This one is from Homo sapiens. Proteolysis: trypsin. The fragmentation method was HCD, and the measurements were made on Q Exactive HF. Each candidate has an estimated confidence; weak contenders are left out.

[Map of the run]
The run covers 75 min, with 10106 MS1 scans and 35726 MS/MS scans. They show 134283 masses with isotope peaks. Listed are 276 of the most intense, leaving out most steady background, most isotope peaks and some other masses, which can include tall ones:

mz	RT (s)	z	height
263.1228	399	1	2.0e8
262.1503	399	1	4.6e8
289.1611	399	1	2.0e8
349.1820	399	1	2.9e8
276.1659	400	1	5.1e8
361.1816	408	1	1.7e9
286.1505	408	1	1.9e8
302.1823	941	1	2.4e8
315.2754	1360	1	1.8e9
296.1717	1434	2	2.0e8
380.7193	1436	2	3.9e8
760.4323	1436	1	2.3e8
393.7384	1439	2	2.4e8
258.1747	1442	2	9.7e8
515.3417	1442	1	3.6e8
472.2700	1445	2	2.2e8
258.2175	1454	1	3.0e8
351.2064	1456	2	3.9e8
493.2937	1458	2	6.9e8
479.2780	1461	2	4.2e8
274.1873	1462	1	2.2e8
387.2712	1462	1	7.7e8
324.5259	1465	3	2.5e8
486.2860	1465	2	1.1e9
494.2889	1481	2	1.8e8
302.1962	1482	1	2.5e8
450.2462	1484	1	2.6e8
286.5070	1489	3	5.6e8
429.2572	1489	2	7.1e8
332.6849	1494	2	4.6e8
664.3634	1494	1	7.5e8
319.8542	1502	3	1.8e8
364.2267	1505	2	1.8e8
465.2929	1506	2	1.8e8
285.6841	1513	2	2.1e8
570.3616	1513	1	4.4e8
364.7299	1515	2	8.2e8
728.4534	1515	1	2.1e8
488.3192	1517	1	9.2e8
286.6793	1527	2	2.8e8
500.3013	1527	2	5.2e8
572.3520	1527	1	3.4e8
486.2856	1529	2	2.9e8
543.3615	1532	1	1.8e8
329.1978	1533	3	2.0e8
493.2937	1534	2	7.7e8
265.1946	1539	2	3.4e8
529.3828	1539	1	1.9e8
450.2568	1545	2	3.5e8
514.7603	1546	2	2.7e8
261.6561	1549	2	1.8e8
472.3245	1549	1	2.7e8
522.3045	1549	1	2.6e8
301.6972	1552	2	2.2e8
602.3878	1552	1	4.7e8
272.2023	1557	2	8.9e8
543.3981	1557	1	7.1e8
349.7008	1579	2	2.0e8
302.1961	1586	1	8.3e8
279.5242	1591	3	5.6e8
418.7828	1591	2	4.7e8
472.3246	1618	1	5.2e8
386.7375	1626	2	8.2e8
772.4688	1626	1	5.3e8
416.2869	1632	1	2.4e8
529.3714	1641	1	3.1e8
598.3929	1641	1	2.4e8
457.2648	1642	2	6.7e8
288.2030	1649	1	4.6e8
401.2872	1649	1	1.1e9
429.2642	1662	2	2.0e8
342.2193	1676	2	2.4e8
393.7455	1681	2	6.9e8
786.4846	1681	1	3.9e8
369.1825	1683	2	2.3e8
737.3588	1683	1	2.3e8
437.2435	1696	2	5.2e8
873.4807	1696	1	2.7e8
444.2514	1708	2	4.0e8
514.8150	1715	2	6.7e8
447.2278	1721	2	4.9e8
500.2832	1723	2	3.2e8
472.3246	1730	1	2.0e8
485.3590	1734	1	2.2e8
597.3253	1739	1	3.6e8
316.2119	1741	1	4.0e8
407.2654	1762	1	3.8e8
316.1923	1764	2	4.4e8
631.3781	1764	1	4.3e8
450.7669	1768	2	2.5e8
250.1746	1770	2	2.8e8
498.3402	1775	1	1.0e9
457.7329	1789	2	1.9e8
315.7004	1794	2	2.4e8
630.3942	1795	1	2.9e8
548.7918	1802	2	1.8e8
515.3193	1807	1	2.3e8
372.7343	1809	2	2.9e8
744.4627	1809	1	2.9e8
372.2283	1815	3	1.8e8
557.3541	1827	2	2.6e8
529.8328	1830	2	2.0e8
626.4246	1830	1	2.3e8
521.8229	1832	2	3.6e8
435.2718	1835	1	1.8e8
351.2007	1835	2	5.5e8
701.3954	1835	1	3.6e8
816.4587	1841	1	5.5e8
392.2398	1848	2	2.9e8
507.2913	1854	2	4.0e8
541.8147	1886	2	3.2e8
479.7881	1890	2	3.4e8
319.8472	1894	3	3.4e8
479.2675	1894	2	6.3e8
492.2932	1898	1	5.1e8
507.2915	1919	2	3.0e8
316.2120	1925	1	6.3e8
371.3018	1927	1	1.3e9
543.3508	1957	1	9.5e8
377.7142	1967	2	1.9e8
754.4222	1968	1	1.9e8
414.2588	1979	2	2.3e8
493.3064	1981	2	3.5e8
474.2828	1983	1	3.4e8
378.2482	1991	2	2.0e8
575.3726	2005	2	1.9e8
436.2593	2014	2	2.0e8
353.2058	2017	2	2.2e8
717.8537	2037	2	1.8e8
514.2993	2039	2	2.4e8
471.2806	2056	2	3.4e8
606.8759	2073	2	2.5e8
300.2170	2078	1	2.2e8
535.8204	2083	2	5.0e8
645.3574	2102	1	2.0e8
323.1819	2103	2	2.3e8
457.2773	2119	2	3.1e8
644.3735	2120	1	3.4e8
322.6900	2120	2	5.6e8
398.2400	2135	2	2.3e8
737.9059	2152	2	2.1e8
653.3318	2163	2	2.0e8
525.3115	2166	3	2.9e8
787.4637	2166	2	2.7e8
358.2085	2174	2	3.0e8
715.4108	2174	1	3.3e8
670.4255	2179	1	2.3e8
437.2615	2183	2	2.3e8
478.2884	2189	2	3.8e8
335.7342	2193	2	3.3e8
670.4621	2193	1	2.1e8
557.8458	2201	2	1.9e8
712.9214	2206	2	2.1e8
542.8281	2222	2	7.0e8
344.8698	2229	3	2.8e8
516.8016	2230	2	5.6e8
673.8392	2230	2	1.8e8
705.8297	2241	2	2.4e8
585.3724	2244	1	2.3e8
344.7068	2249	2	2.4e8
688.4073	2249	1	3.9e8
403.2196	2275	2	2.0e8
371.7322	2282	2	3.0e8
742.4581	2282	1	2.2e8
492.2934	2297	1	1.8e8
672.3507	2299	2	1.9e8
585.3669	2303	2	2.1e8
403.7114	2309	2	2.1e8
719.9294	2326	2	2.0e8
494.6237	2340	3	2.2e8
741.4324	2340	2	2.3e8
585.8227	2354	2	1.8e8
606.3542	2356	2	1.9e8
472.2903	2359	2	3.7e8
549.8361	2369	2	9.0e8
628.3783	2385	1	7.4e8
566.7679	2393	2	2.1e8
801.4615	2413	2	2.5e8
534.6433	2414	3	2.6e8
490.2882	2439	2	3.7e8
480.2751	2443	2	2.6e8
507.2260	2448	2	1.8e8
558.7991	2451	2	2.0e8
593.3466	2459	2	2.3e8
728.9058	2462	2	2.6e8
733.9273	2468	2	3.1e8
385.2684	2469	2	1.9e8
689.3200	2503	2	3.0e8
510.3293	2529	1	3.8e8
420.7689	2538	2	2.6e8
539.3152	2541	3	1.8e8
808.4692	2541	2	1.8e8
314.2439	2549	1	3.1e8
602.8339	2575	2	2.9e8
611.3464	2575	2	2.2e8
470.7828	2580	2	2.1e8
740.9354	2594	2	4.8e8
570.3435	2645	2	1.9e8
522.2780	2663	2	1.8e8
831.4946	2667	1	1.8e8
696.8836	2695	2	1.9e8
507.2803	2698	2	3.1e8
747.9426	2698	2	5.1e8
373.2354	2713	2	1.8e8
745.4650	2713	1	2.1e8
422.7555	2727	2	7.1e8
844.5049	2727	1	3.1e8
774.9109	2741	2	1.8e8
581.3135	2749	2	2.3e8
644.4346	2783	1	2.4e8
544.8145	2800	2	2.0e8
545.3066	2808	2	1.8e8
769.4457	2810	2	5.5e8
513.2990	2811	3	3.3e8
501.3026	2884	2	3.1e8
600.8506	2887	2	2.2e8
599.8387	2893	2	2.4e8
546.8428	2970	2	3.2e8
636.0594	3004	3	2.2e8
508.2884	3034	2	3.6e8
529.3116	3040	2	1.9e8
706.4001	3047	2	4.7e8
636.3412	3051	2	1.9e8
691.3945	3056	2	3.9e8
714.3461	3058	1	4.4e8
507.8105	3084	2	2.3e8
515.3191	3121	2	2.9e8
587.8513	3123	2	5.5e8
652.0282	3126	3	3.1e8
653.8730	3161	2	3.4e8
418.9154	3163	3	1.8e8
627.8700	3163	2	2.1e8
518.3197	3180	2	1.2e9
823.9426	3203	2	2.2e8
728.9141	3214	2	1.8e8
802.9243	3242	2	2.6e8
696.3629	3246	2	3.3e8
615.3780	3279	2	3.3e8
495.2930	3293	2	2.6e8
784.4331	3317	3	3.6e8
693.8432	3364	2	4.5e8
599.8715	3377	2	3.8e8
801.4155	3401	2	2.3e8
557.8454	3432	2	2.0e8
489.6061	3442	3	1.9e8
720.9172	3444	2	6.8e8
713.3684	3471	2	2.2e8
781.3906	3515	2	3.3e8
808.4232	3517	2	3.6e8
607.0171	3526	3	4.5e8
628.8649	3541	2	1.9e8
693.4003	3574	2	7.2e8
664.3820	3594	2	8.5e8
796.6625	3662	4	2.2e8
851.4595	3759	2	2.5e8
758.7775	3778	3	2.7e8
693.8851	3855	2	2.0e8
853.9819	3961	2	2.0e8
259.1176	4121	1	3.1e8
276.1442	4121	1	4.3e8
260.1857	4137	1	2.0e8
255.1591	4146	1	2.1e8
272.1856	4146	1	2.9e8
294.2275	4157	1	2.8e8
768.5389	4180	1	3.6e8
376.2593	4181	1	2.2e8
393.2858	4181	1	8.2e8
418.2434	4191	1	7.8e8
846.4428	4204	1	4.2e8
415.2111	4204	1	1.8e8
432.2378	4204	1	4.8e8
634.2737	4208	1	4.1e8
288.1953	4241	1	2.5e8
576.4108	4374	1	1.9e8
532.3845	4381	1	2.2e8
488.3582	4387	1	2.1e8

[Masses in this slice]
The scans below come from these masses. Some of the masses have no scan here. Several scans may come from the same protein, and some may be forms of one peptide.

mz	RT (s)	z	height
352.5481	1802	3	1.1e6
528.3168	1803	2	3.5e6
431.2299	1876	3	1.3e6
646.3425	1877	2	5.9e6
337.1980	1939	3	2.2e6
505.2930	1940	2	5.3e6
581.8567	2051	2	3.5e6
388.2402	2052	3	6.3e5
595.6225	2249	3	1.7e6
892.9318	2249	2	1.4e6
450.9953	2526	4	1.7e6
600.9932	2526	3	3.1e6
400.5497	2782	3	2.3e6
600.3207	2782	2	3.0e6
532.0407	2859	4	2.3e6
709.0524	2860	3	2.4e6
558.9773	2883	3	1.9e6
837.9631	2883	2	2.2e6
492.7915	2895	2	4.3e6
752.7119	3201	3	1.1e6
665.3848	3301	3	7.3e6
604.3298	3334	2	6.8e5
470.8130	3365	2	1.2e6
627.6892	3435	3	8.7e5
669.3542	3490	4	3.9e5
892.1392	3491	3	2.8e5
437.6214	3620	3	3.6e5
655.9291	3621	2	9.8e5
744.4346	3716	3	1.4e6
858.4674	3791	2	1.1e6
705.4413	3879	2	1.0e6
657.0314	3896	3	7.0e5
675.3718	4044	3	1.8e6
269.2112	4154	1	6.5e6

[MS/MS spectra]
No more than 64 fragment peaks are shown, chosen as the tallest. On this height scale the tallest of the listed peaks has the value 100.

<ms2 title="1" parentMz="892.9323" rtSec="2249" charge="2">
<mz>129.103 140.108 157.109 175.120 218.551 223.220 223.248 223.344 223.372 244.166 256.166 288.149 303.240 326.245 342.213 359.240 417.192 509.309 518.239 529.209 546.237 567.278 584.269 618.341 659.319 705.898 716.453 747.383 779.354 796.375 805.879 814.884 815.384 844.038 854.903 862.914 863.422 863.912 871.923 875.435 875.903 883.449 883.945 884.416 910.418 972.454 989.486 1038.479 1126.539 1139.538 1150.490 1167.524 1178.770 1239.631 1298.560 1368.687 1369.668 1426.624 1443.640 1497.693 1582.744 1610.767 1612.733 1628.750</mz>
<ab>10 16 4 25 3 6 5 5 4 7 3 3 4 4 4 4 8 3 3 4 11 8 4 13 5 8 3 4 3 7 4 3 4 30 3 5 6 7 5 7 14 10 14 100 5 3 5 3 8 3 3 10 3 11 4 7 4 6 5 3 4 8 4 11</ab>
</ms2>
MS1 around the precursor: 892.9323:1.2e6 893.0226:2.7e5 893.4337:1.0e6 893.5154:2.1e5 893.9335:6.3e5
Likeliest peptide: RMEELHNQEMQK[+56.0262]R [high, 90%]
What each peak is: 884.416 precursor-NH3++, 175.120 y1, 618.341 y4, 1239.631 y9, 546.237 b4, 1628.750 y12, 1167.524 b9, 417.192 b3, 1610.767 b12, 1126.539 y8, 875.435 y6, 796.375 b6, 1368.687 y10, 1426.624 b11, 989.486 y7, 659.319 b5, 910.418 b7, 359.240 y2, 1582.744 a12, 342.213 y2-NH3, 747.383 y5, 157.109 y1-H2O, 529.209 b4-NH3, 584.269 b9++, 805.879 b12++, 815.384 y12++ iso1, 1298.560 b10, 1150.490 b9-NH3, 288.149 b2, 1038.479 b8, 518.239 a4, 779.354 b6-NH3, 1497.693 y11, 814.884 y12++, 972.454 y7-NH3

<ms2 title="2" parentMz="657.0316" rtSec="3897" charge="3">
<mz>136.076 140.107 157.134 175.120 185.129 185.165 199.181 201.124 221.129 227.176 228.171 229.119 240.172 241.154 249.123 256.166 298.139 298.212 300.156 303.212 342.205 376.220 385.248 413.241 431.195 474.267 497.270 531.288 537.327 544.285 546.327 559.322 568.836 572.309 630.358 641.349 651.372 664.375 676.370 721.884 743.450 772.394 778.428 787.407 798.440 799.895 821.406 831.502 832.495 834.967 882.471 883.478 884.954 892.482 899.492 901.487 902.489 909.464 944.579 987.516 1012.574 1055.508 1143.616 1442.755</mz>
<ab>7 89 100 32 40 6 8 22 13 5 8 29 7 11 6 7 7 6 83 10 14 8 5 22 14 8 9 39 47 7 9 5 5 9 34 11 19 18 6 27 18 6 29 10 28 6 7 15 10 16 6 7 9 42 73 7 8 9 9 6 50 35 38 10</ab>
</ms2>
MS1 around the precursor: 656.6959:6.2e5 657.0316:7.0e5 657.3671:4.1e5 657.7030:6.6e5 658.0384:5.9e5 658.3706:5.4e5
Likeliest peptide: ALDLLDK[+56.0262]MLTFNPHKR selected as M+1 [high, 90%]
What each peak is: 157.134 a2, 300.156 b3, 899.492 y7, 1012.574 y8, 537.327 y4, 892.482 y14++, 185.129 b2, 1143.616 y9, 175.120 y1, 778.428 y12++, 229.119 int(LD), 798.440 y6, 721.884 y11++, 201.124 int(LD-CO), 413.241 b4, 651.372 y5, 664.375 y10++, 834.967 y13++, 342.205 int(LDL), 431.195 int(DK[+56.0262]M), 221.129 int(TF-CO), 641.349 b6, 303.212 y2, 1442.755 y11, 572.309 y9++, 199.181 int(LL-CO), 883.478 y14-H2O++, 544.285 int(LDK[+56.0262]M), 882.471 y7-NH3, 249.123 int(TF), 227.176 int(LL), 385.248 a4

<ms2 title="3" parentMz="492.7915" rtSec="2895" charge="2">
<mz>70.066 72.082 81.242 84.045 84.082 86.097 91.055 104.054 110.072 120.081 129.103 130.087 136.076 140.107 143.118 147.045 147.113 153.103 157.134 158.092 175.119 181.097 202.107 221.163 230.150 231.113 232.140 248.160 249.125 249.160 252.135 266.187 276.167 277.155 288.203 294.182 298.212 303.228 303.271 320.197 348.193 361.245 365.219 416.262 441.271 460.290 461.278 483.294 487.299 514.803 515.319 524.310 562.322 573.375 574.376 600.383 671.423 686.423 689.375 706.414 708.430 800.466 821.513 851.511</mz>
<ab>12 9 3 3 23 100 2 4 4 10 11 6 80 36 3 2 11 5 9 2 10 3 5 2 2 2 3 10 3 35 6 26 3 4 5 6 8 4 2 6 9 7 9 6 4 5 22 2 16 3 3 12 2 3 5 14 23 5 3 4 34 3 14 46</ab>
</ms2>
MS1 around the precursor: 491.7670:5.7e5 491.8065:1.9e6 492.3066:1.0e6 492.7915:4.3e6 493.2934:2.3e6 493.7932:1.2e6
Likeliest peptide: YLK[+56.0262]YLTK [high, 90%]
What each peak is: 86.097 imm. L/I, 136.076 imm. Y, 249.160 a2, 708.430 y5, 84.082 imm. K-NH3, 461.278 b3, 821.513 y6, 524.310 y4, 129.103 y1-H2O, 147.113 y1, 248.160 y2, 348.193 int(K[+56.0262]Y), 298.212 int(LK[+56.0262]), 361.245 y3, 320.197 int(K[+56.0262]Y-CO), 130.087 y1-NH3, 277.155 b2, 230.150 y2-H2O, 562.322 int(K[+56.0262]YLT)

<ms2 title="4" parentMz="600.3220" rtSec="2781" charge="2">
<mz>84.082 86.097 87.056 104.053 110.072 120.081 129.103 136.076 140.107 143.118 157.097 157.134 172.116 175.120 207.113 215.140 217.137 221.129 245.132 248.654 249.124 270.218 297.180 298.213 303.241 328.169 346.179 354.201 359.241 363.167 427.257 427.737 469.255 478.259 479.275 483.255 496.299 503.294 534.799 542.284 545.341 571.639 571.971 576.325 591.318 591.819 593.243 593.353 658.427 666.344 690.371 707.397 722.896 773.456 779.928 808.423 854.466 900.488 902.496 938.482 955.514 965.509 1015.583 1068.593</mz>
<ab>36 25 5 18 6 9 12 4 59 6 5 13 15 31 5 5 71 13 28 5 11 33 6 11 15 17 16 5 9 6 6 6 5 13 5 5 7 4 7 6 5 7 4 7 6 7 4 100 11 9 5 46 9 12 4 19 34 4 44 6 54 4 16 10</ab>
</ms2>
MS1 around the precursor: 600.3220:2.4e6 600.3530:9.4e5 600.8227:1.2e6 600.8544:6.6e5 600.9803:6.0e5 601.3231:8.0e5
Likeliest peptide: MLTFNPHK[+56.0262]R [high, 90%]
What each peak is: 593.353 y4, 217.137 a2, 955.514 y7, 707.397 y5, 854.466 y6, 175.120 y1, 245.132 b2, 86.097 imm. L/I, 104.053 imm. M, 328.169 b3-H2O, 346.179 b3, 478.259 y7++, 221.129 int(TF-CO), 249.124 int(TF), 1068.593 y8, 359.241 y2, 120.081 imm. F, 591.819 precursor-H2O++ iso1, 496.299 y3, 534.799 y8++, 576.325 y4-NH3, 363.167 int(TFN), 591.318 precursor-H2O++, 427.737 y6++, 938.482 y7-NH3, 297.180 y4++, 110.072 imm. H, 690.371 y5-NH3, 354.201 y5++, 469.255 y7-H2O++, 479.275 y3-NH3, 215.140 int(LT), 87.056 imm. N

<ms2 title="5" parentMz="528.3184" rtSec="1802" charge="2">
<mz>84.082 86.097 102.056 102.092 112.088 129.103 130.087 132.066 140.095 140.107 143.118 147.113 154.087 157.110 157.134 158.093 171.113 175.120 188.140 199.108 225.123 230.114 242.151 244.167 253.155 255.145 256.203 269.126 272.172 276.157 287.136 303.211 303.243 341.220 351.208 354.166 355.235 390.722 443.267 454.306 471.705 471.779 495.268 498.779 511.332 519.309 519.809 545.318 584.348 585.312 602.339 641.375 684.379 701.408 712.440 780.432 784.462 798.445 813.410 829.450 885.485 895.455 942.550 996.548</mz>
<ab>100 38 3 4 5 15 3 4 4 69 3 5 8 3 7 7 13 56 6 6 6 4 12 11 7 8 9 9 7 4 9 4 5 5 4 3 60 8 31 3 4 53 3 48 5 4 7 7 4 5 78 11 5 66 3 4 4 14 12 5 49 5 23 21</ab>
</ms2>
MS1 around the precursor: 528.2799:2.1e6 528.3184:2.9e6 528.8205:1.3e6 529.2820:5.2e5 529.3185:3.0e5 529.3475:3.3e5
Likeliest peptide: IGK[+56.0262]VGNQKR [high, 90%]
What each peak is: 84.082 imm. K-NH3, 602.339 y5, 701.408 y6, 355.235 b3, 175.120 y1, 471.779 y8++, 86.097 imm. L/I, 443.267 y7++, 942.550 y8, 171.113 b2, 242.151 int(GK[+56.0262]), 158.093 y1-NH3, 519.809 precursor-NH3++, 545.318 y4, 585.312 y5-NH3, 341.220 int(GK[+56.0262]V), 112.088 imm. R-NH3, 684.379 y6-NH3, 351.208 y6++, 454.306 b4, 143.118 a2, 157.110 y1-H2O

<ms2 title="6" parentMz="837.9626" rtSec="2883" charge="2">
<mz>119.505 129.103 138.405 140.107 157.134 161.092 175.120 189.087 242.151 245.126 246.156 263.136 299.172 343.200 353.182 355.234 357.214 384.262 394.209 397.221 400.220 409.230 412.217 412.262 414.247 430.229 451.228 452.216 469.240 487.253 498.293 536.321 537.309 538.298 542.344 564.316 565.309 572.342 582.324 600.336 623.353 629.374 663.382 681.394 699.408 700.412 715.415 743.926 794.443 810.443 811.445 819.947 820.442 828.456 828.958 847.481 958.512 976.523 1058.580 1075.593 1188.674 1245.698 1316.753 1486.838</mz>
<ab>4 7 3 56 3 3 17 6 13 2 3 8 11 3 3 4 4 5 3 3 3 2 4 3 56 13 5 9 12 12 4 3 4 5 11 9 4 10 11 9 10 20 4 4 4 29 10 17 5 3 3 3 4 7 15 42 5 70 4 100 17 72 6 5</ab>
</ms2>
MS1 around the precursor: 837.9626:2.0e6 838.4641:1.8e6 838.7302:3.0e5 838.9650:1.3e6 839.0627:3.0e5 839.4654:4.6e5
Likeliest peptide: STGK[+56.0262]GIVEFASKPAAR [high, 90%]
What each peak is: 1075.593 y10, 1245.698 y12, 976.523 y9, 414.247 y4, 847.481 y8, 700.412 y7, 629.374 y6, 175.120 y1, 1188.674 y11, 743.926 y14++, 828.958 precursor-H2O++, 242.151 int(GK[+56.0262]), 430.229 b4, 487.253 b5, 469.240 b5-H2O, 542.344 y5, 582.324 b6-H2O, 299.172 int(GK[+56.0262]G), 572.342 a6, 623.353 y12++, 715.415 y13++, 600.336 b6, 828.456 b8, 189.087 b2, 794.443 y15++, 538.298 y10++, 958.512 y9-H2O, 1486.838 y14, 681.394 b7-H2O, 355.234 int(K[+56.0262]GI), 412.217 b4-H2O, 699.408 b7, 246.156 y2, 343.200 int(TGK[+56.0262]), 397.221 y4-NH3, 161.092 a2, 810.443 b8-H2O, 400.220 int(TGK[+56.0262]G)

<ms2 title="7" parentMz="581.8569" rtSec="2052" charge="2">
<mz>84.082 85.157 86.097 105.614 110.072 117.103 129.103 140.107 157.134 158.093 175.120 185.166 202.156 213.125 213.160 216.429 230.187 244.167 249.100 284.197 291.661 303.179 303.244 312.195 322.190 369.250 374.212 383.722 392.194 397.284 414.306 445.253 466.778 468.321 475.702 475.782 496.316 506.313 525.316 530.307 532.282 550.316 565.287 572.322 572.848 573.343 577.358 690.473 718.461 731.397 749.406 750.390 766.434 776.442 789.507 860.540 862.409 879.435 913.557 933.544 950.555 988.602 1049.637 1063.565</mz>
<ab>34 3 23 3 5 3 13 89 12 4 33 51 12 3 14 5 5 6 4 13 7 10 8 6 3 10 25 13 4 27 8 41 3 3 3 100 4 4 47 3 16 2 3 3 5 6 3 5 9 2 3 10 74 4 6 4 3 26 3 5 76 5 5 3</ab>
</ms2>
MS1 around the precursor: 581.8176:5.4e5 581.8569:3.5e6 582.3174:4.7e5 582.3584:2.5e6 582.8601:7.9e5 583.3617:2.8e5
Likeliest peptide: LVK[+56.0262]K[+56.0262]HAAQR [high, 90%]
What each peak is: 475.782 y7++, 950.555 y7, 766.434 y6, 185.166 a2, 525.316 y8++, 445.253 y4, 175.120 y1, 397.284 b3, 374.212 y3, 86.097 imm. L/I, 213.160 b2, 383.722 y6++, 284.197 int(VK[+56.0262]), 369.250 int(K[+56.0262]K[+56.0262]), 303.179 y2, 718.461 b5, 291.661 y5++, 573.343 precursor-NH3++, 789.507 b6, 1049.637 y8, 110.072 imm. H, 690.473 a5, 572.848 precursor-H2O++, 988.602 b8, 860.540 b7, 506.313 int(K[+56.0262]K[+56.0262]H), 158.093 y1-NH3, 749.406 y6-NH3, 565.287 y5-NH3, 468.321 int(VK[+56.0262]K[+56.0262]), 322.190 int(K[+56.0262]H)

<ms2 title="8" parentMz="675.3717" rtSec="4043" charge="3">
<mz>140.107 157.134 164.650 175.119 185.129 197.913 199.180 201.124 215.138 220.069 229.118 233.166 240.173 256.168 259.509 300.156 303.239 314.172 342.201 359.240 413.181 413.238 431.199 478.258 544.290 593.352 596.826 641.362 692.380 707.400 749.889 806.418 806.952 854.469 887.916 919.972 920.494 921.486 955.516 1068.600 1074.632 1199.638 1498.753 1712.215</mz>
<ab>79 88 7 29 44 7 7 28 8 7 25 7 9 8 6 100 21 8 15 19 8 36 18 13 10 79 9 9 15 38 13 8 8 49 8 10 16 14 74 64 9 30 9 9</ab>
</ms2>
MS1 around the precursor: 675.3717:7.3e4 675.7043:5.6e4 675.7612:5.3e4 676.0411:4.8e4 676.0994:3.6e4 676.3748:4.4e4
Compared with scan 4, the neutral mass is about 824.46 Da heavier. Shared peaks include scan 4's y1, y2, y4, y5, y6, y7, y7++ and y8.
Likeliest peptide: ALDLLDK[+56.0262]MLTFNPHK[+56.0262]R [high, 90%]
What each peak is: 300.156 b3, 157.134 a2, 593.352 y4, 955.516 y7, 1068.600 y8, 854.469 y6, 185.129 b2, 707.400 y5, 413.238 b4, 1199.638 y9, 175.119 y1, 201.124 int(LD-CO), 229.118 int(LD), 359.240 y2, 431.199 int(DK[+56.0262]M), 920.494 y14++, 692.380 y10++, 342.201 int(LDL), 478.258 y7++, 749.889 y11++, 641.362 b6, 215.138 int(LT)

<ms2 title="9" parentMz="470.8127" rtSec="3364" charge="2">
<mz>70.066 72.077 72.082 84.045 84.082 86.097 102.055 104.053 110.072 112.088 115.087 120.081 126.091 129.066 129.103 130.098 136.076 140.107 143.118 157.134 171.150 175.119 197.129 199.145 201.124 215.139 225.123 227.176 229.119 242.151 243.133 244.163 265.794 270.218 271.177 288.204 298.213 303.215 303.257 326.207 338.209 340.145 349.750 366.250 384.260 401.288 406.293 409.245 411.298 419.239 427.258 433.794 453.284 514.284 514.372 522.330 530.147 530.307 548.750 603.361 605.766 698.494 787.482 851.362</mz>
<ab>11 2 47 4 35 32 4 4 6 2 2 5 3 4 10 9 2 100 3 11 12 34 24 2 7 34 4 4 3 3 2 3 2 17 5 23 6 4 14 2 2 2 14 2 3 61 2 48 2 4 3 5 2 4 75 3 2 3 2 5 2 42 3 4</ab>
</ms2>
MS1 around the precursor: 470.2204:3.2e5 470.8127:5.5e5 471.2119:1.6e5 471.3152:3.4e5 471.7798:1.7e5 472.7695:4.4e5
Likeliest peptide: EIK[+56.0262]ILLR [high, 90%]
What each peak is: 514.372 y4, 401.288 y3, 409.245 b3-H2O, 698.494 y5, 215.139 a2, 175.119 y1, 86.097 imm. L/I, 288.204 y2, 270.218 int(IK[+56.0262]-CO), 349.750 y5++, 298.213 int(IK[+56.0262]), 271.177 y2-NH3, 227.176 int(IL), 84.045 imm. E-H2O, 102.055 a1, 225.123 b2-H2O, 384.260 y3-NH3, 522.330 b4-H2O, 427.258 b3, 411.298 int(IK[+56.0262]I), 243.133 b2, 406.293 y6++, 112.088 imm. R-NH3

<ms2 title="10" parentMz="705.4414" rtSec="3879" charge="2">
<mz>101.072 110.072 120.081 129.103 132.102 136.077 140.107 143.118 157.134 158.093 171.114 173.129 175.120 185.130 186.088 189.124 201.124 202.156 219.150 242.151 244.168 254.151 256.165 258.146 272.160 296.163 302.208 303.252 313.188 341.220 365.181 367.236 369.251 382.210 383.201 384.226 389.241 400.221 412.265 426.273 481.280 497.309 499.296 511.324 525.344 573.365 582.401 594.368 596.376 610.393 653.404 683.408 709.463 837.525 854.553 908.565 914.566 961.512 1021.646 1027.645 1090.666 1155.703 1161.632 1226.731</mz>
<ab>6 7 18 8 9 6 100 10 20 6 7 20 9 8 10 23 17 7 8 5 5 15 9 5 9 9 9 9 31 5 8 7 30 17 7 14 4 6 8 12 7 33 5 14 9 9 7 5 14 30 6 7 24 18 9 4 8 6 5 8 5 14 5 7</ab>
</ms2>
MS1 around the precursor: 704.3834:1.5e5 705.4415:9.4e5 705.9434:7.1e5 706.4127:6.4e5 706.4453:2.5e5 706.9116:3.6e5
Likeliest peptide: IAK[+56.0262]QIVQK[+56.0262]SLGL [high, 90%]
What each peak is: 497.309 b4, 369.251 b3, 610.393 b5, 709.463 b6, 189.124 y2, 157.134 a2, 837.525 b7, 382.210 int(QK[+56.0262]S-H2O), 511.324 b8++, 384.226 int(AK[+56.0262]Q), 426.273 int(K[+56.0262]QI), 525.344 int(K[+56.0262]QIV), 132.102 y1, 302.208 y3, 573.365 y5, 185.130 b2, 683.408 y6-H2O, 171.114 y2-H2O, 582.401 a5, 400.221 int(QK[+56.0262]S), 101.072 imm. Q, 341.220 int(QIV), 1021.646 b8, 258.146 int(SLG), 1090.666 b9-H2O, 389.241 y4

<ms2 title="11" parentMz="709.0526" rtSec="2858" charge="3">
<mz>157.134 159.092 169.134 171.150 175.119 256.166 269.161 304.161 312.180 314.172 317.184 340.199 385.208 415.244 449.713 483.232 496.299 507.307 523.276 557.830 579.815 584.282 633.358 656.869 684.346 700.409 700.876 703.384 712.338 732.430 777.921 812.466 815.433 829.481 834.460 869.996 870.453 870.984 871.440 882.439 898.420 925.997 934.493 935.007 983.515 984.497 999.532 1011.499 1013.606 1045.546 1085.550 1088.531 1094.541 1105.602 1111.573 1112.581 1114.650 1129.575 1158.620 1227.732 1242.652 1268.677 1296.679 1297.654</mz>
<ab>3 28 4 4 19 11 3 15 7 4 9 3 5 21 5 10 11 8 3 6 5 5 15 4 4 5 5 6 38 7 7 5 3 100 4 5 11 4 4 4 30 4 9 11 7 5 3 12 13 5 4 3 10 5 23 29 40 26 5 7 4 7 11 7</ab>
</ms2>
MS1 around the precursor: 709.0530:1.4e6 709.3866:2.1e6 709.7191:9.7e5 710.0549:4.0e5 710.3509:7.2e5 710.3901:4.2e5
Likeliest peptide: RNPDTQWITK[+56.0262]PVHK[+56.0262]HR [high, 90%]
What each peak is: 829.481 y6, 1114.650 y8, 712.338 b6, 898.420 b7, 159.092 imm. W, 415.244 y6++, 175.119 y1, 633.358 y4, 1013.606 y7, 1011.499 b8, 1296.679 b10, 496.299 y3, 483.232 b4, 1094.541 b9-H2O, 317.184 y4++, 507.307 y7++, 732.430 y5, 312.180 y2, 1227.732 y9, 983.515 a8, 1268.677 a10, 703.384 precursor-NH3+++, 557.830 y8++, 812.466 y6-NH3, 584.282 b5, 449.713 b7++, 684.346 a6, 815.433 b13++

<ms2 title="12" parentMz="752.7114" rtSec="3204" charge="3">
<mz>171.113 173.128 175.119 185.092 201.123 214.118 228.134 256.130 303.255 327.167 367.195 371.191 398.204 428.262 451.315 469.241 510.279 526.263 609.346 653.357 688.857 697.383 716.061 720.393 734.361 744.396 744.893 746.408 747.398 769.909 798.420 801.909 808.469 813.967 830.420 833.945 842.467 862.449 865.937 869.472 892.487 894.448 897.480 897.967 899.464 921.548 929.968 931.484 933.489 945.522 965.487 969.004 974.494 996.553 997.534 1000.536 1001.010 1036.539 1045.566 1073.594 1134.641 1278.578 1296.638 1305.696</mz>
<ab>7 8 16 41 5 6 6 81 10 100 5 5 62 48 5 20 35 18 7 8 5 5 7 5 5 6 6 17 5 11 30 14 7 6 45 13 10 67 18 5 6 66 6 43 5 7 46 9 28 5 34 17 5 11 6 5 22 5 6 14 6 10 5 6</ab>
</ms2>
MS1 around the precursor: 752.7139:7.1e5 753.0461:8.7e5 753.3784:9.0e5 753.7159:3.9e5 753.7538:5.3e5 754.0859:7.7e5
Likeliest peptide: [+42.0106]-AAAAAAGAGPEM[+15.9949]VRGQVFDVGPR [very high, 99%]
What each peak is: 327.167 b4, 256.130 b3, 862.449 y17-CH4SO++, 894.448 y17++, 398.204 b5, 428.262 y4, 929.968 y18++, 830.420 y15++, 897.967 y18-CH4SO++, 185.092 b2, 965.487 y19++, 798.420 y15-CH4SO++, 933.489 y19-CH4SO++, 1001.010 y20++, 469.241 b6, 526.263 b7, 865.937 y16++, 969.004 y20-CH4SO++, 175.119 y1, 801.909 y14++, 769.909 y14-CH4SO++, 214.118 int(AAA), 228.134 a3, 688.857 y12++, 734.361 b16++

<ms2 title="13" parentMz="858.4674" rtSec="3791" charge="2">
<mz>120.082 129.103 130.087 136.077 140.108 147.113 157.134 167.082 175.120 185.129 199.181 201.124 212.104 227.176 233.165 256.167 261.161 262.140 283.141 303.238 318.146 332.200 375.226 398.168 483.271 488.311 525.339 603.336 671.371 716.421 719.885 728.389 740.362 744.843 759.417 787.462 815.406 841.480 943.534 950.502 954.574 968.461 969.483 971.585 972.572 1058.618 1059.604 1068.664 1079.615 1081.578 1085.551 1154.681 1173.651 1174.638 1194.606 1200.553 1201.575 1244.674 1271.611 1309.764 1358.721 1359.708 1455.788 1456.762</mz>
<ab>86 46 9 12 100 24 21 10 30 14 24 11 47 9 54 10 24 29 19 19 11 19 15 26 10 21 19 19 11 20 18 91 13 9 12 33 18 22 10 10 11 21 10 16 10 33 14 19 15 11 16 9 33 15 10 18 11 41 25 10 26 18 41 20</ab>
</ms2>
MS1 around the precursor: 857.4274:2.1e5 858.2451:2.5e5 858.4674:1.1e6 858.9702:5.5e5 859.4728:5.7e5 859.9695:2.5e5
Likeliest peptide: LFPNADSK[+56.0262]ALDLLDK [high, 90%]
What each peak is: 728.389 y13++, 120.082 imm. F, 233.165 a2, 212.104 int(PN), 129.103 y1-H2O, 1244.674 y11, 1455.788 y13, 787.462 y7, 1173.651 y10, 1058.618 y9, 262.140 y2, 1358.721 y12, 398.168 int(PNAD), 147.113 y1, 261.161 b2, 199.181 int(LL-CO), 488.311 y4, 157.134 int(AL-CO), 716.421 y6, 603.336 y5, 283.141 int(PNA), 719.885 y13-NH3++, 971.585 y8, 375.226 y3, 185.129 int(AL), 256.167 int(K[+56.0262]A), 130.087 y1-NH3, 227.176 int(LL)

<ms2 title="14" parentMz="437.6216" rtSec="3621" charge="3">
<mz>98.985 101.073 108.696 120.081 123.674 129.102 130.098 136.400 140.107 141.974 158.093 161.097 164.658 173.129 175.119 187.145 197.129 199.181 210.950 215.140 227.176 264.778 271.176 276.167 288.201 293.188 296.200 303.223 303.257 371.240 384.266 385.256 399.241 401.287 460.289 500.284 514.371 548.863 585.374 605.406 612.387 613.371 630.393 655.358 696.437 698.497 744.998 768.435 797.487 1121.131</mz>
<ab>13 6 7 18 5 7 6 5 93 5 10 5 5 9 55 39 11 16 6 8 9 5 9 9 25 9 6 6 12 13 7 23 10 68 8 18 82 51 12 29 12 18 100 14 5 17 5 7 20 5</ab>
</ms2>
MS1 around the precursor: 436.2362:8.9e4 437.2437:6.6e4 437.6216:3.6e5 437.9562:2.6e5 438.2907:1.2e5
Against scan 9, this peptide measures about 370.23 Da heavier. Shared peaks include that scan's y1, y2, y3, y4 and y5. Shifted by that mass: scan 9's b2 to 613.371 (b5 here), b3 to 797.487 (b6 here).
Likeliest peptide: TLREIK[+56.0262]ILLR [high, 90%]
What each peak is: 514.371 y4, 401.287 y3, 175.119 y1, 548.863 y8++, 187.145 a2, 605.406 y9++, 288.201 y2, 797.487 b6, 613.371 b5, 500.284 b4, 698.497 y5, 199.181 int(IL-CO), 371.240 b3, 585.374 a5, 197.129 b2-H2O, 399.241 b6++, 158.093 y1-NH3, 227.176 int(IL), 271.176 y2-NH3, 215.140 b2, 384.266 y3-NH3

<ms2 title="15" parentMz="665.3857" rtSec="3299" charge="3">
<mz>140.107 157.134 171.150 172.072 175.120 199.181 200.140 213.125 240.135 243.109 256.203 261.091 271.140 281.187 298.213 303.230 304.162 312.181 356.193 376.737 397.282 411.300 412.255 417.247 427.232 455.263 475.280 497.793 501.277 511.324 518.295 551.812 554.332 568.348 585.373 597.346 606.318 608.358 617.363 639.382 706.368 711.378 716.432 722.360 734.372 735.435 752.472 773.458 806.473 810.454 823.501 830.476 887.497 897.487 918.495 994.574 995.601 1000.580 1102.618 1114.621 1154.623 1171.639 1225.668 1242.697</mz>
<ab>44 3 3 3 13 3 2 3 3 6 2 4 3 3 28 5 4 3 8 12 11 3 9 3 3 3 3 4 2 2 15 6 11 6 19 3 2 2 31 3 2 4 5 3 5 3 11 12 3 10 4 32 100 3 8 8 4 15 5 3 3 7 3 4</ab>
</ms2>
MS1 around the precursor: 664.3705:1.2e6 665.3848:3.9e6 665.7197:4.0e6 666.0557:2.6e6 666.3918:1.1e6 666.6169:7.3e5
Likeliest peptide: IK[+56.0262]VNGK[+56.0262]AGNLGGGVVTIER [high, 85%]
What each peak is: 887.497 y9, 830.476 y8, 617.363 y5, 298.213 b2, 518.295 y4, 1000.580 y10, 175.120 y1, 773.458 y7, 376.737 b6++, 752.472 b6, 397.282 b3, 554.332 b10++, 412.255 b7++, 994.574 b9, 356.193 int(NGK[+56.0262]), 1171.639 y12, 243.109 int(AGN), 568.348 b5, 716.432 y6, 1242.697 y13, 823.501 b7, 304.162 y2, 497.793 b9++, 172.072 int(NG), 1225.668 y13-NH3, 417.247 y3, 1154.623 y12-NH3, 1114.621 y11, 455.263 int(K[+56.0262]VNG), 427.232 int(NGK[+56.0262]A), 271.140 int(VNG), 735.435 b6-NH3, 281.187 b2-NH3, 806.473 b7-NH3, 511.324 b4

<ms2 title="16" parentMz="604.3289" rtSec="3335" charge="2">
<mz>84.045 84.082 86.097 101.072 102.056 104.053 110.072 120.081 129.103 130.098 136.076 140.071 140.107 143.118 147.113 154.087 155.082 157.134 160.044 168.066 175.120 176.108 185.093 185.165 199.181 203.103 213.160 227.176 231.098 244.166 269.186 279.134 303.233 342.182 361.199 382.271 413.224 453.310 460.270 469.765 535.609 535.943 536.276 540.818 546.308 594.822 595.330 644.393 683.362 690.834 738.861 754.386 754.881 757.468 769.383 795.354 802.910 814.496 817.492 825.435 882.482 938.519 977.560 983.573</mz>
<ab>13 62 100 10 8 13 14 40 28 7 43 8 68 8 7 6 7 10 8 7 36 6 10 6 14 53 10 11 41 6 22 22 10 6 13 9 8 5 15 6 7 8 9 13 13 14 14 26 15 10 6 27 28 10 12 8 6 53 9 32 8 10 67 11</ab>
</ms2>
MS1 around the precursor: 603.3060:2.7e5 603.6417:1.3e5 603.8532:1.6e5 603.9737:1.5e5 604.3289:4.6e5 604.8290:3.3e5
Likeliest peptide: TEYGLK[+56.0262]VWR [high, 90%]
What each peak is: 86.097 imm. L/I, 977.560 y7, 203.103 a2, 814.496 y6, 136.076 imm. Y, 231.098 b2, 175.120 y1, 644.393 y4, 460.270 y3, 595.330 precursor-H2O++, 361.199 y2, 84.045 imm. E-H2O, 757.468 y5, 102.056 imm. E

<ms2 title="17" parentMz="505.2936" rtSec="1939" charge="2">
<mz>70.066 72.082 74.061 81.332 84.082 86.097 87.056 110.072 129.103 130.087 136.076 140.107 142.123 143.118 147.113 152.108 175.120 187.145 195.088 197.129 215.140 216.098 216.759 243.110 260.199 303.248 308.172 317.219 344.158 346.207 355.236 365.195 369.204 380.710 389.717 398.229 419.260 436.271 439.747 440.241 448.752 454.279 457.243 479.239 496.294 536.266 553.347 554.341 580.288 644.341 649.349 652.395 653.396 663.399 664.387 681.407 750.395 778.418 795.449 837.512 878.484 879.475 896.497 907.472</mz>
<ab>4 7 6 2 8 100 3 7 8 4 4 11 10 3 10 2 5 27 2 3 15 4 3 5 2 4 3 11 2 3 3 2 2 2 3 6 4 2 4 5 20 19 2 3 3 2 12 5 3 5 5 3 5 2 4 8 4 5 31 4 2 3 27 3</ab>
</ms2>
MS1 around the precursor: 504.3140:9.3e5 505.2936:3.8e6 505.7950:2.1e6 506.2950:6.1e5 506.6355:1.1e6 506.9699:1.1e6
Likeliest peptide: ITNQVHGLK [very high, 99%]
What each peak is: 86.097 imm. L/I, 795.449 y7, 896.497 y8, 187.145 a2, 448.752 y8++, 454.279 y4, 215.140 b2, 553.347 y5, 317.219 y3, 147.113 y1, 129.103 y1-H2O, 84.082 imm. K-NH3, 681.407 y6, 110.072 imm. H, 72.082 imm. V, 398.229 y7++, 74.061 imm. T, 440.241 y8-NH3++, 778.418 y7-NH3, 243.110 int(NQ), 130.087 y1-NH3, 216.098 int(TN), 750.395 b7, 439.747 y8-H2O++, 197.129 b2-H2O, 308.172 int(HGL), 479.239 int(NQVH), 87.056 imm. N, 389.717 y7-NH3++, 496.294 precursor-H2O++, 879.475 y8-NH3, 344.158 int(TNQ), 260.199 y2, 436.271 y4-H2O, 195.088 int(HG), 457.243 b4, 365.195 int(QVH), 878.484 y8-H2O

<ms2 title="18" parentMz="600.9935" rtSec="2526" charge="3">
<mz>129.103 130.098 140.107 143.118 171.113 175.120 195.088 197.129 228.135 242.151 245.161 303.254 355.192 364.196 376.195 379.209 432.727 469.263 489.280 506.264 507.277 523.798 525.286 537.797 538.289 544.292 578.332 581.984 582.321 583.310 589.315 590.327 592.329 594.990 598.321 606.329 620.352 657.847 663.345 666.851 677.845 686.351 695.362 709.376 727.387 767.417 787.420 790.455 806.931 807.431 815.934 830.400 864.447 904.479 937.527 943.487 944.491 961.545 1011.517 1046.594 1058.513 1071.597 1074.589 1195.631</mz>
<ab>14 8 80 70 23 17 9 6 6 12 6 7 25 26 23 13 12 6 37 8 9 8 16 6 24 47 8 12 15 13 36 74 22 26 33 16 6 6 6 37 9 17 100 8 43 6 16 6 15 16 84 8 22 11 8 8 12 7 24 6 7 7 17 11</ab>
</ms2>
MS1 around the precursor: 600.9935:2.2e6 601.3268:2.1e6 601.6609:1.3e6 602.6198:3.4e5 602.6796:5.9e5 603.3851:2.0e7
Likeliest peptide: GLGK[+56.0262]GHK[+56.0262]FHHTIGGSR [high, 90%]
What each peak is: 695.362 y12++, 815.934 y14++, 590.327 y6, 143.118 a2, 544.292 y14+++, 727.387 y7, 666.851 y11++, 489.280 y5, 589.315 b6-NH3, 598.321 y10++, 364.196 y7++, 594.990 precursor-H2O+++, 355.192 y7-H2O++, 1011.517 y9, 376.195 y4, 171.113 b2, 864.447 y8, 1074.589 b9, 175.120 y1, 686.351 y12-H2O++, 807.431 y14-H2O++ iso1, 787.420 y13++, 525.286 y13+++, 582.321 y15+++ iso1, 806.931 y14-H2O++, 379.209 int(K[+56.0262]GH), 242.151 int(GK[+56.0262]), 581.984 y15+++, 432.727 y8++, 1195.631 y10, 195.088 int(GH), 937.527 b8, 709.376 y7-H2O, 506.264 y9++, 228.135 b3, 657.847 y11-H2O++, 790.455 b7, 1046.594 a9, 469.263 b8++, 537.797 b9++

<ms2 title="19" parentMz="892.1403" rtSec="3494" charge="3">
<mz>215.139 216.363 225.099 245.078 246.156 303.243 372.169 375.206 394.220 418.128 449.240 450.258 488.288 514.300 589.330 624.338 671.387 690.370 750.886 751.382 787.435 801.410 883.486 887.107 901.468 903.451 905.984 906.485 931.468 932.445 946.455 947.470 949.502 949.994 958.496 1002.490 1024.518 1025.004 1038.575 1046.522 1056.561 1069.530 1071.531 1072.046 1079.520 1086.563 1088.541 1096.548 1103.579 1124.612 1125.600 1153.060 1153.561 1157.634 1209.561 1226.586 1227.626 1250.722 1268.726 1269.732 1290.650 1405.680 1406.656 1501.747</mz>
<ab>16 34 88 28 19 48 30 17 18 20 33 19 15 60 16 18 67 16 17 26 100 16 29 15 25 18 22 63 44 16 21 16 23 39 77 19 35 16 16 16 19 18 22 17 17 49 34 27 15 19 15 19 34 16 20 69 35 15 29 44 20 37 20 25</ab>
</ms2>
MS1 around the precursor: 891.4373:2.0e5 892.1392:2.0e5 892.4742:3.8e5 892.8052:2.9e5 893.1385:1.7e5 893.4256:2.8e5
Likeliest peptide: ETAKRPVGGFLLDGFQGNPTTLEAR [high, 90%]
What each peak is: 787.435 y7, 958.496 y9, 1086.563 y10, 1269.732 b12, 1405.680 y13, 751.382 y14-NH3++, 1501.747 y14-NH3, 901.468 y8, 1290.650 y12, 246.156 y2, 1069.530 y10-NH3, 394.220 y7++, 750.886 y14-H2O++, 375.206 int(GGFL), 690.370 y6, 589.330 y5, 488.288 y4

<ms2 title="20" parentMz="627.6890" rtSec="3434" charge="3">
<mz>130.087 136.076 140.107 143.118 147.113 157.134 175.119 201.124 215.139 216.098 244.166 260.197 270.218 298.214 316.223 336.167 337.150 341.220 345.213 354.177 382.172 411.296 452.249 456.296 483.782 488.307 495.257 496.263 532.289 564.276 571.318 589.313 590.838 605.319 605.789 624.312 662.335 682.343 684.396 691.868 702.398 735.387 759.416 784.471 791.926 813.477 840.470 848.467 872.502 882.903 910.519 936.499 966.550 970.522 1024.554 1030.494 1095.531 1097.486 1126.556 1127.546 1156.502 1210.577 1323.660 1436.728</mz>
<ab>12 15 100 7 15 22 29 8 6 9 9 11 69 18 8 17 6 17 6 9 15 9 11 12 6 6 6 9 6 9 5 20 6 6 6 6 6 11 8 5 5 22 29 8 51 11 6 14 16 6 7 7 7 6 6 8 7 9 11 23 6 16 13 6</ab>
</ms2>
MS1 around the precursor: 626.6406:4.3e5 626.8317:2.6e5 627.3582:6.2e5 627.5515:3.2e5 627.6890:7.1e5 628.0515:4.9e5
Likeliest peptide: K[+56.0262]LLSSDRNPPIDDLIK selected as M+1 [moderate, 70%]
What each peak is: 270.218 a2, 791.926 y14++, 157.134 a1, 735.387 y13++, 298.214 b2, 147.113 y1, 848.467 y15++, 130.087 y1-NH3, 813.477 y7, 260.197 y2, 411.296 b3, 910.519 y8, 488.307 y4, 970.522 b8, 590.838 y10++, 691.868 y12++

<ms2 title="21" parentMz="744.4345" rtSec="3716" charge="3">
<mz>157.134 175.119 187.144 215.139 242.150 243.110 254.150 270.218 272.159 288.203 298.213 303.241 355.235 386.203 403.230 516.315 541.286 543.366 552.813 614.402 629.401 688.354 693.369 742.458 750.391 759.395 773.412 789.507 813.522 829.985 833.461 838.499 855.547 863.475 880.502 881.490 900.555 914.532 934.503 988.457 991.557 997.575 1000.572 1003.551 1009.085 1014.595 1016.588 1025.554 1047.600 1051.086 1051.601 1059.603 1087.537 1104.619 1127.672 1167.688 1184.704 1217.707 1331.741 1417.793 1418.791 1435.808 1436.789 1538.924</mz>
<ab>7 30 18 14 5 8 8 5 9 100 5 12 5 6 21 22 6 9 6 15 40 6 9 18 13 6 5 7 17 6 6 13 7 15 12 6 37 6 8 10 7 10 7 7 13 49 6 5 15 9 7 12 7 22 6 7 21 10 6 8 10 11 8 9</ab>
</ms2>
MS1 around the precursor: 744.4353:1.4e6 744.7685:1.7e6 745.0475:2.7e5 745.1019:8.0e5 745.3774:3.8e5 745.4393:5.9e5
Against scan 17, this peptide measures about 1221.71 Da heavier. Recurring here: that scan's b2 and b7. Shifted by that mass, divided by the ion's charge: scan 17's y3 to 1538.924 (y13 here), y7++ to 1009.085 (y17++ here), y8++ to 1059.603 (y18++ here).
Likeliest peptide: ITNQVHGLK[+56.0262]GLNSK[+56.0262]LLDIR [high, 90%]
What each peak is: 288.203 y2, 1014.595 y8, 629.401 y5, 900.555 y7, 175.119 y1, 516.315 y4, 1104.619 b10, 1184.704 y10, 403.230 y3, 187.144 a2, 813.522 y6, 863.475 b8, 1047.600 b9, 215.139 b2, 1009.085 y17++, 838.499 y14++, 750.391 b7, 1059.603 y18++, 1418.791 b13, 997.575 y8-NH3, 1217.707 b11, 272.159 int(SK[+56.0262]), 1051.086 y18-NH3++, 1538.924 y13, 693.369 b6, 254.150 int(SK[+56.0262]-H2O), 243.110 int(NQ), 1000.572 y17-NH3++, 1331.741 b12, 829.985 y14-NH3++, 552.813 b10++, 1127.672 y9, 386.203 y3-NH3, 270.218 int(LK[+56.0262]-CO), 355.235 int(GLK[+56.0262]), 242.150 int(K[+56.0262]G), 298.213 int(LK[+56.0262])

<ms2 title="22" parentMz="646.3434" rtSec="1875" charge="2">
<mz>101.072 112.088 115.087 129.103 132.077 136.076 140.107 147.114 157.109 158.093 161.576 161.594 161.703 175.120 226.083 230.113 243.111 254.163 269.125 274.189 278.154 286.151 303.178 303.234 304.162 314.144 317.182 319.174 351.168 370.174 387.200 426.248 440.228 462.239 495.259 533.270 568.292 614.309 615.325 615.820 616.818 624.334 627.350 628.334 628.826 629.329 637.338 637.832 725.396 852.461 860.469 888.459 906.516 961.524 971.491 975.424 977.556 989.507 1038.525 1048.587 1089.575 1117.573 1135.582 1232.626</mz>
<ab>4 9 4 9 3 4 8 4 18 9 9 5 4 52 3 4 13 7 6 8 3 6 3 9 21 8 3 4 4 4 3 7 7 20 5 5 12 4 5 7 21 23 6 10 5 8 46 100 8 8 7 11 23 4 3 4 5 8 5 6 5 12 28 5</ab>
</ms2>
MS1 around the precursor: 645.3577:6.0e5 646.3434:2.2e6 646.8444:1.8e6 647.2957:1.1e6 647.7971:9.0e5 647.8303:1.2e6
Likeliest peptide: RPGEK[+56.0262]TYTQR [high, 90%]
What each peak is: 637.832 precursor-NH3++, 175.120 y1, 637.338 precursor-H2O++, 1135.582 y9, 304.162 b5-NH3++, 157.109 y1-H2O, 1117.573 b9, 568.292 y9++, 888.459 b7, 112.088 imm. R-NH3, 158.093 y1-NH3, 852.461 y6, 989.507 b8, 725.396 b6, 254.163 b2, 860.469 a7, 440.228 b4, 286.151 y2-NH3, 1089.575 a9, 1038.525 y8, 495.259 b8++, 101.072 imm. Q, 136.076 imm. Y, 230.113 int(TQ), 387.200 y3-NH3, 303.178 y2, 971.491 b8-H2O

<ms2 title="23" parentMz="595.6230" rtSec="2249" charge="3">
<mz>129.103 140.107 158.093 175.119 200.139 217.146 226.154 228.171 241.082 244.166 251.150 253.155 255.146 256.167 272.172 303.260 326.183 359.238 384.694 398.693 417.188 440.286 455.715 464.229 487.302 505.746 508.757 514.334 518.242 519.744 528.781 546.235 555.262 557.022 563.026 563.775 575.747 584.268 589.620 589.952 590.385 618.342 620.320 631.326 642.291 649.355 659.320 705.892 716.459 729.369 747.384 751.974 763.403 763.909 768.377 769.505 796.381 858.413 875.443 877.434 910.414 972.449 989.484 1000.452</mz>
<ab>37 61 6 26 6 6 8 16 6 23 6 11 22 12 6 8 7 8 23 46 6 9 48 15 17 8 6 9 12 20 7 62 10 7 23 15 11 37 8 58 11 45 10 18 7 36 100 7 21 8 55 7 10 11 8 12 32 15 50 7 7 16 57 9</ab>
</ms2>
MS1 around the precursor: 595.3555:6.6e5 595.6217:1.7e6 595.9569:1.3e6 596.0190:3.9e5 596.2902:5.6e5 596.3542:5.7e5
Same neutral mass as scan 1, in a different charge state and at about the same time. Recurring here: that scan's b7, b9++, y1, y2, y4, y5, y6 and y7.
Likeliest peptide: RMEELHNQEMQK[+56.0262]R [high, 90%]
What each peak is: 659.320 b5, 546.235 b4, 589.952 precursor-NH3+++, 989.484 y7, 747.384 y5, 875.443 y6, 455.715 b7++, 398.693 b6++, 618.342 y4, 584.268 b9++, 796.381 b6, 175.119 y1, 519.744 b8++, 631.326 a5, 487.302 y3, 972.449 y7-NH3, 563.775 y8++, 858.413 y6-NH3, 518.242 a4, 575.747 b9-NH3++, 620.320 y9++, 555.262 y8-NH3++, 589.620 precursor-H2O+++, 359.238 y2, 729.369 y5-H2O, 910.414 b7, 642.291 b5-NH3, 158.093 y1-NH3, 251.150 int(LH), 417.188 b3

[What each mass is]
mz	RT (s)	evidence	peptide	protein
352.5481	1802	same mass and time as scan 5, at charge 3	IGK[+56.0262]VGNQKR	PSMD7
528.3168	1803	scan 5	IGK[+56.0262]VGNQKR	PSMD7
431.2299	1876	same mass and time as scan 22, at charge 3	RPGEK[+56.0262]TYTQR	SFPQ
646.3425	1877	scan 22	RPGEK[+56.0262]TYTQR	SFPQ
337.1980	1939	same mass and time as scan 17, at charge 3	ITNQVHGLK	PSMD7
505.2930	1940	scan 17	ITNQVHGLK	PSMD7
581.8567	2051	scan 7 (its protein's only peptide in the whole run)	LVK[+56.0262]K[+56.0262]HAAQR	FKBP8 (rests on one peptide)
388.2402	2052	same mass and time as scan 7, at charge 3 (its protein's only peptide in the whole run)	LVK[+56.0262]K[+56.0262]HAAQR	FKBP8 (rests on one peptide)
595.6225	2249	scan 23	RMEELHNQEMQK[+56.0262]R	SFPQ
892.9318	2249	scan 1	RMEELHNQEMQK[+56.0262]R	SFPQ
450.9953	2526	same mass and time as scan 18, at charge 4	GLGK[+56.0262]GHK[+56.0262]FHHTIGGSR	RPL15
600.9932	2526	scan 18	GLGK[+56.0262]GHK[+56.0262]FHHTIGGSR	RPL15
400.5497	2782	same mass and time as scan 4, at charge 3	MLTFNPHK[+56.0262]R	MAPK1 (or a close relative)
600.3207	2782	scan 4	MLTFNPHK[+56.0262]R	MAPK1 (or a close relative)
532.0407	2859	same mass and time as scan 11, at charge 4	RNPDTQWITK[+56.0262]PVHK[+56.0262]HR	RPL15
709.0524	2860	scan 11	RNPDTQWITK[+56.0262]PVHK[+56.0262]HR	RPL15
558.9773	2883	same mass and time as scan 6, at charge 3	STGK[+56.0262]GIVEFASKPAAR	SFPQ
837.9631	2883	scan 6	STGK[+56.0262]GIVEFASKPAAR	SFPQ
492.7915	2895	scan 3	YLK[+56.0262]YLTK	RPL22 (or a close relative)
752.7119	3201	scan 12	[+42.0106]-AAAAAAGAGPEM[+15.9949]VRGQVFDVGPR	MAPK1
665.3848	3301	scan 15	IK[+56.0262]VNGK[+56.0262]AGNLGGGVVTIER	RPL22
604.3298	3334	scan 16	TEYGLK[+56.0262]VWR	MRPL3
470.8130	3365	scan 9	EIK[+56.0262]ILLR	MAPK1
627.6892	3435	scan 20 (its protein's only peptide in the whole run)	K[+56.0262]LLSSDRNPPIDDLIK selected as M+1 (uncertain)	KPNA3 (or a close relative), if the peptide is right (rests on one peptide)
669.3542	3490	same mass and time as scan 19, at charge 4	ETAKRPVGGFLLDGFQGNPTTLEAR	QTRT2
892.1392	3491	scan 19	ETAKRPVGGFLLDGFQGNPTTLEAR	QTRT2
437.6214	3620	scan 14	TLREIK[+56.0262]ILLR	MAPK1
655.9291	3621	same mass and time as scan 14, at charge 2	TLREIK[+56.0262]ILLR	MAPK1
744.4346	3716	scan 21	ITNQVHGLK[+56.0262]GLNSK[+56.0262]LLDIR	PSMD7
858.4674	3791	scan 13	LFPNADSK[+56.0262]ALDLLDK	MAPK1
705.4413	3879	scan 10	IAK[+56.0262]QIVQK[+56.0262]SLGL	UBE2G2
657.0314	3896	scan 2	ALDLLDK[+56.0262]MLTFNPHKR selected as M+1	MAPK1
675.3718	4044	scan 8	ALDLLDK[+56.0262]MLTFNPHK[+56.0262]R	MAPK1
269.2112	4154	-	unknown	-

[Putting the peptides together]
- Scans 1, 6, 22 and 23: 3 peptides of Splicing factor, proline- and glutamine-rich (SFPQ, P23246). These scans cover residues 287-296, 410-425 and 548-560 of its 707 residues.
- Scans 2, 4, 8, 9, 12, 13 and 14: 6 peptides of Mitogen-activated protein kinase 1 (MAPK1, P28482). These scans cover residues 2-24, 68-77 and 278-301 of its 360 residues. 1 of the peptides could also come from a close relative.
- Scans 3 and 15: 2 peptides of Large ribosomal subunit protein eL22 (RPL22, P35268). These scans cover residues 47-65 and 82-88 of its 128 residues. 1 of the peptides could also come from a close relative.
- Scans 5, 17 and 21: 3 peptides of 26S proteasome non-ATPase regulatory subunit 7 (PSMD7, P51665). These scans cover residues 26-34 and 191-209 of its 324 residues.
- Scans 11 and 18: 2 peptides of Large ribosomal subunit protein eL15 (RPL15, P61313). These scans cover residues 144-159 and 173-188 of its 204 residues.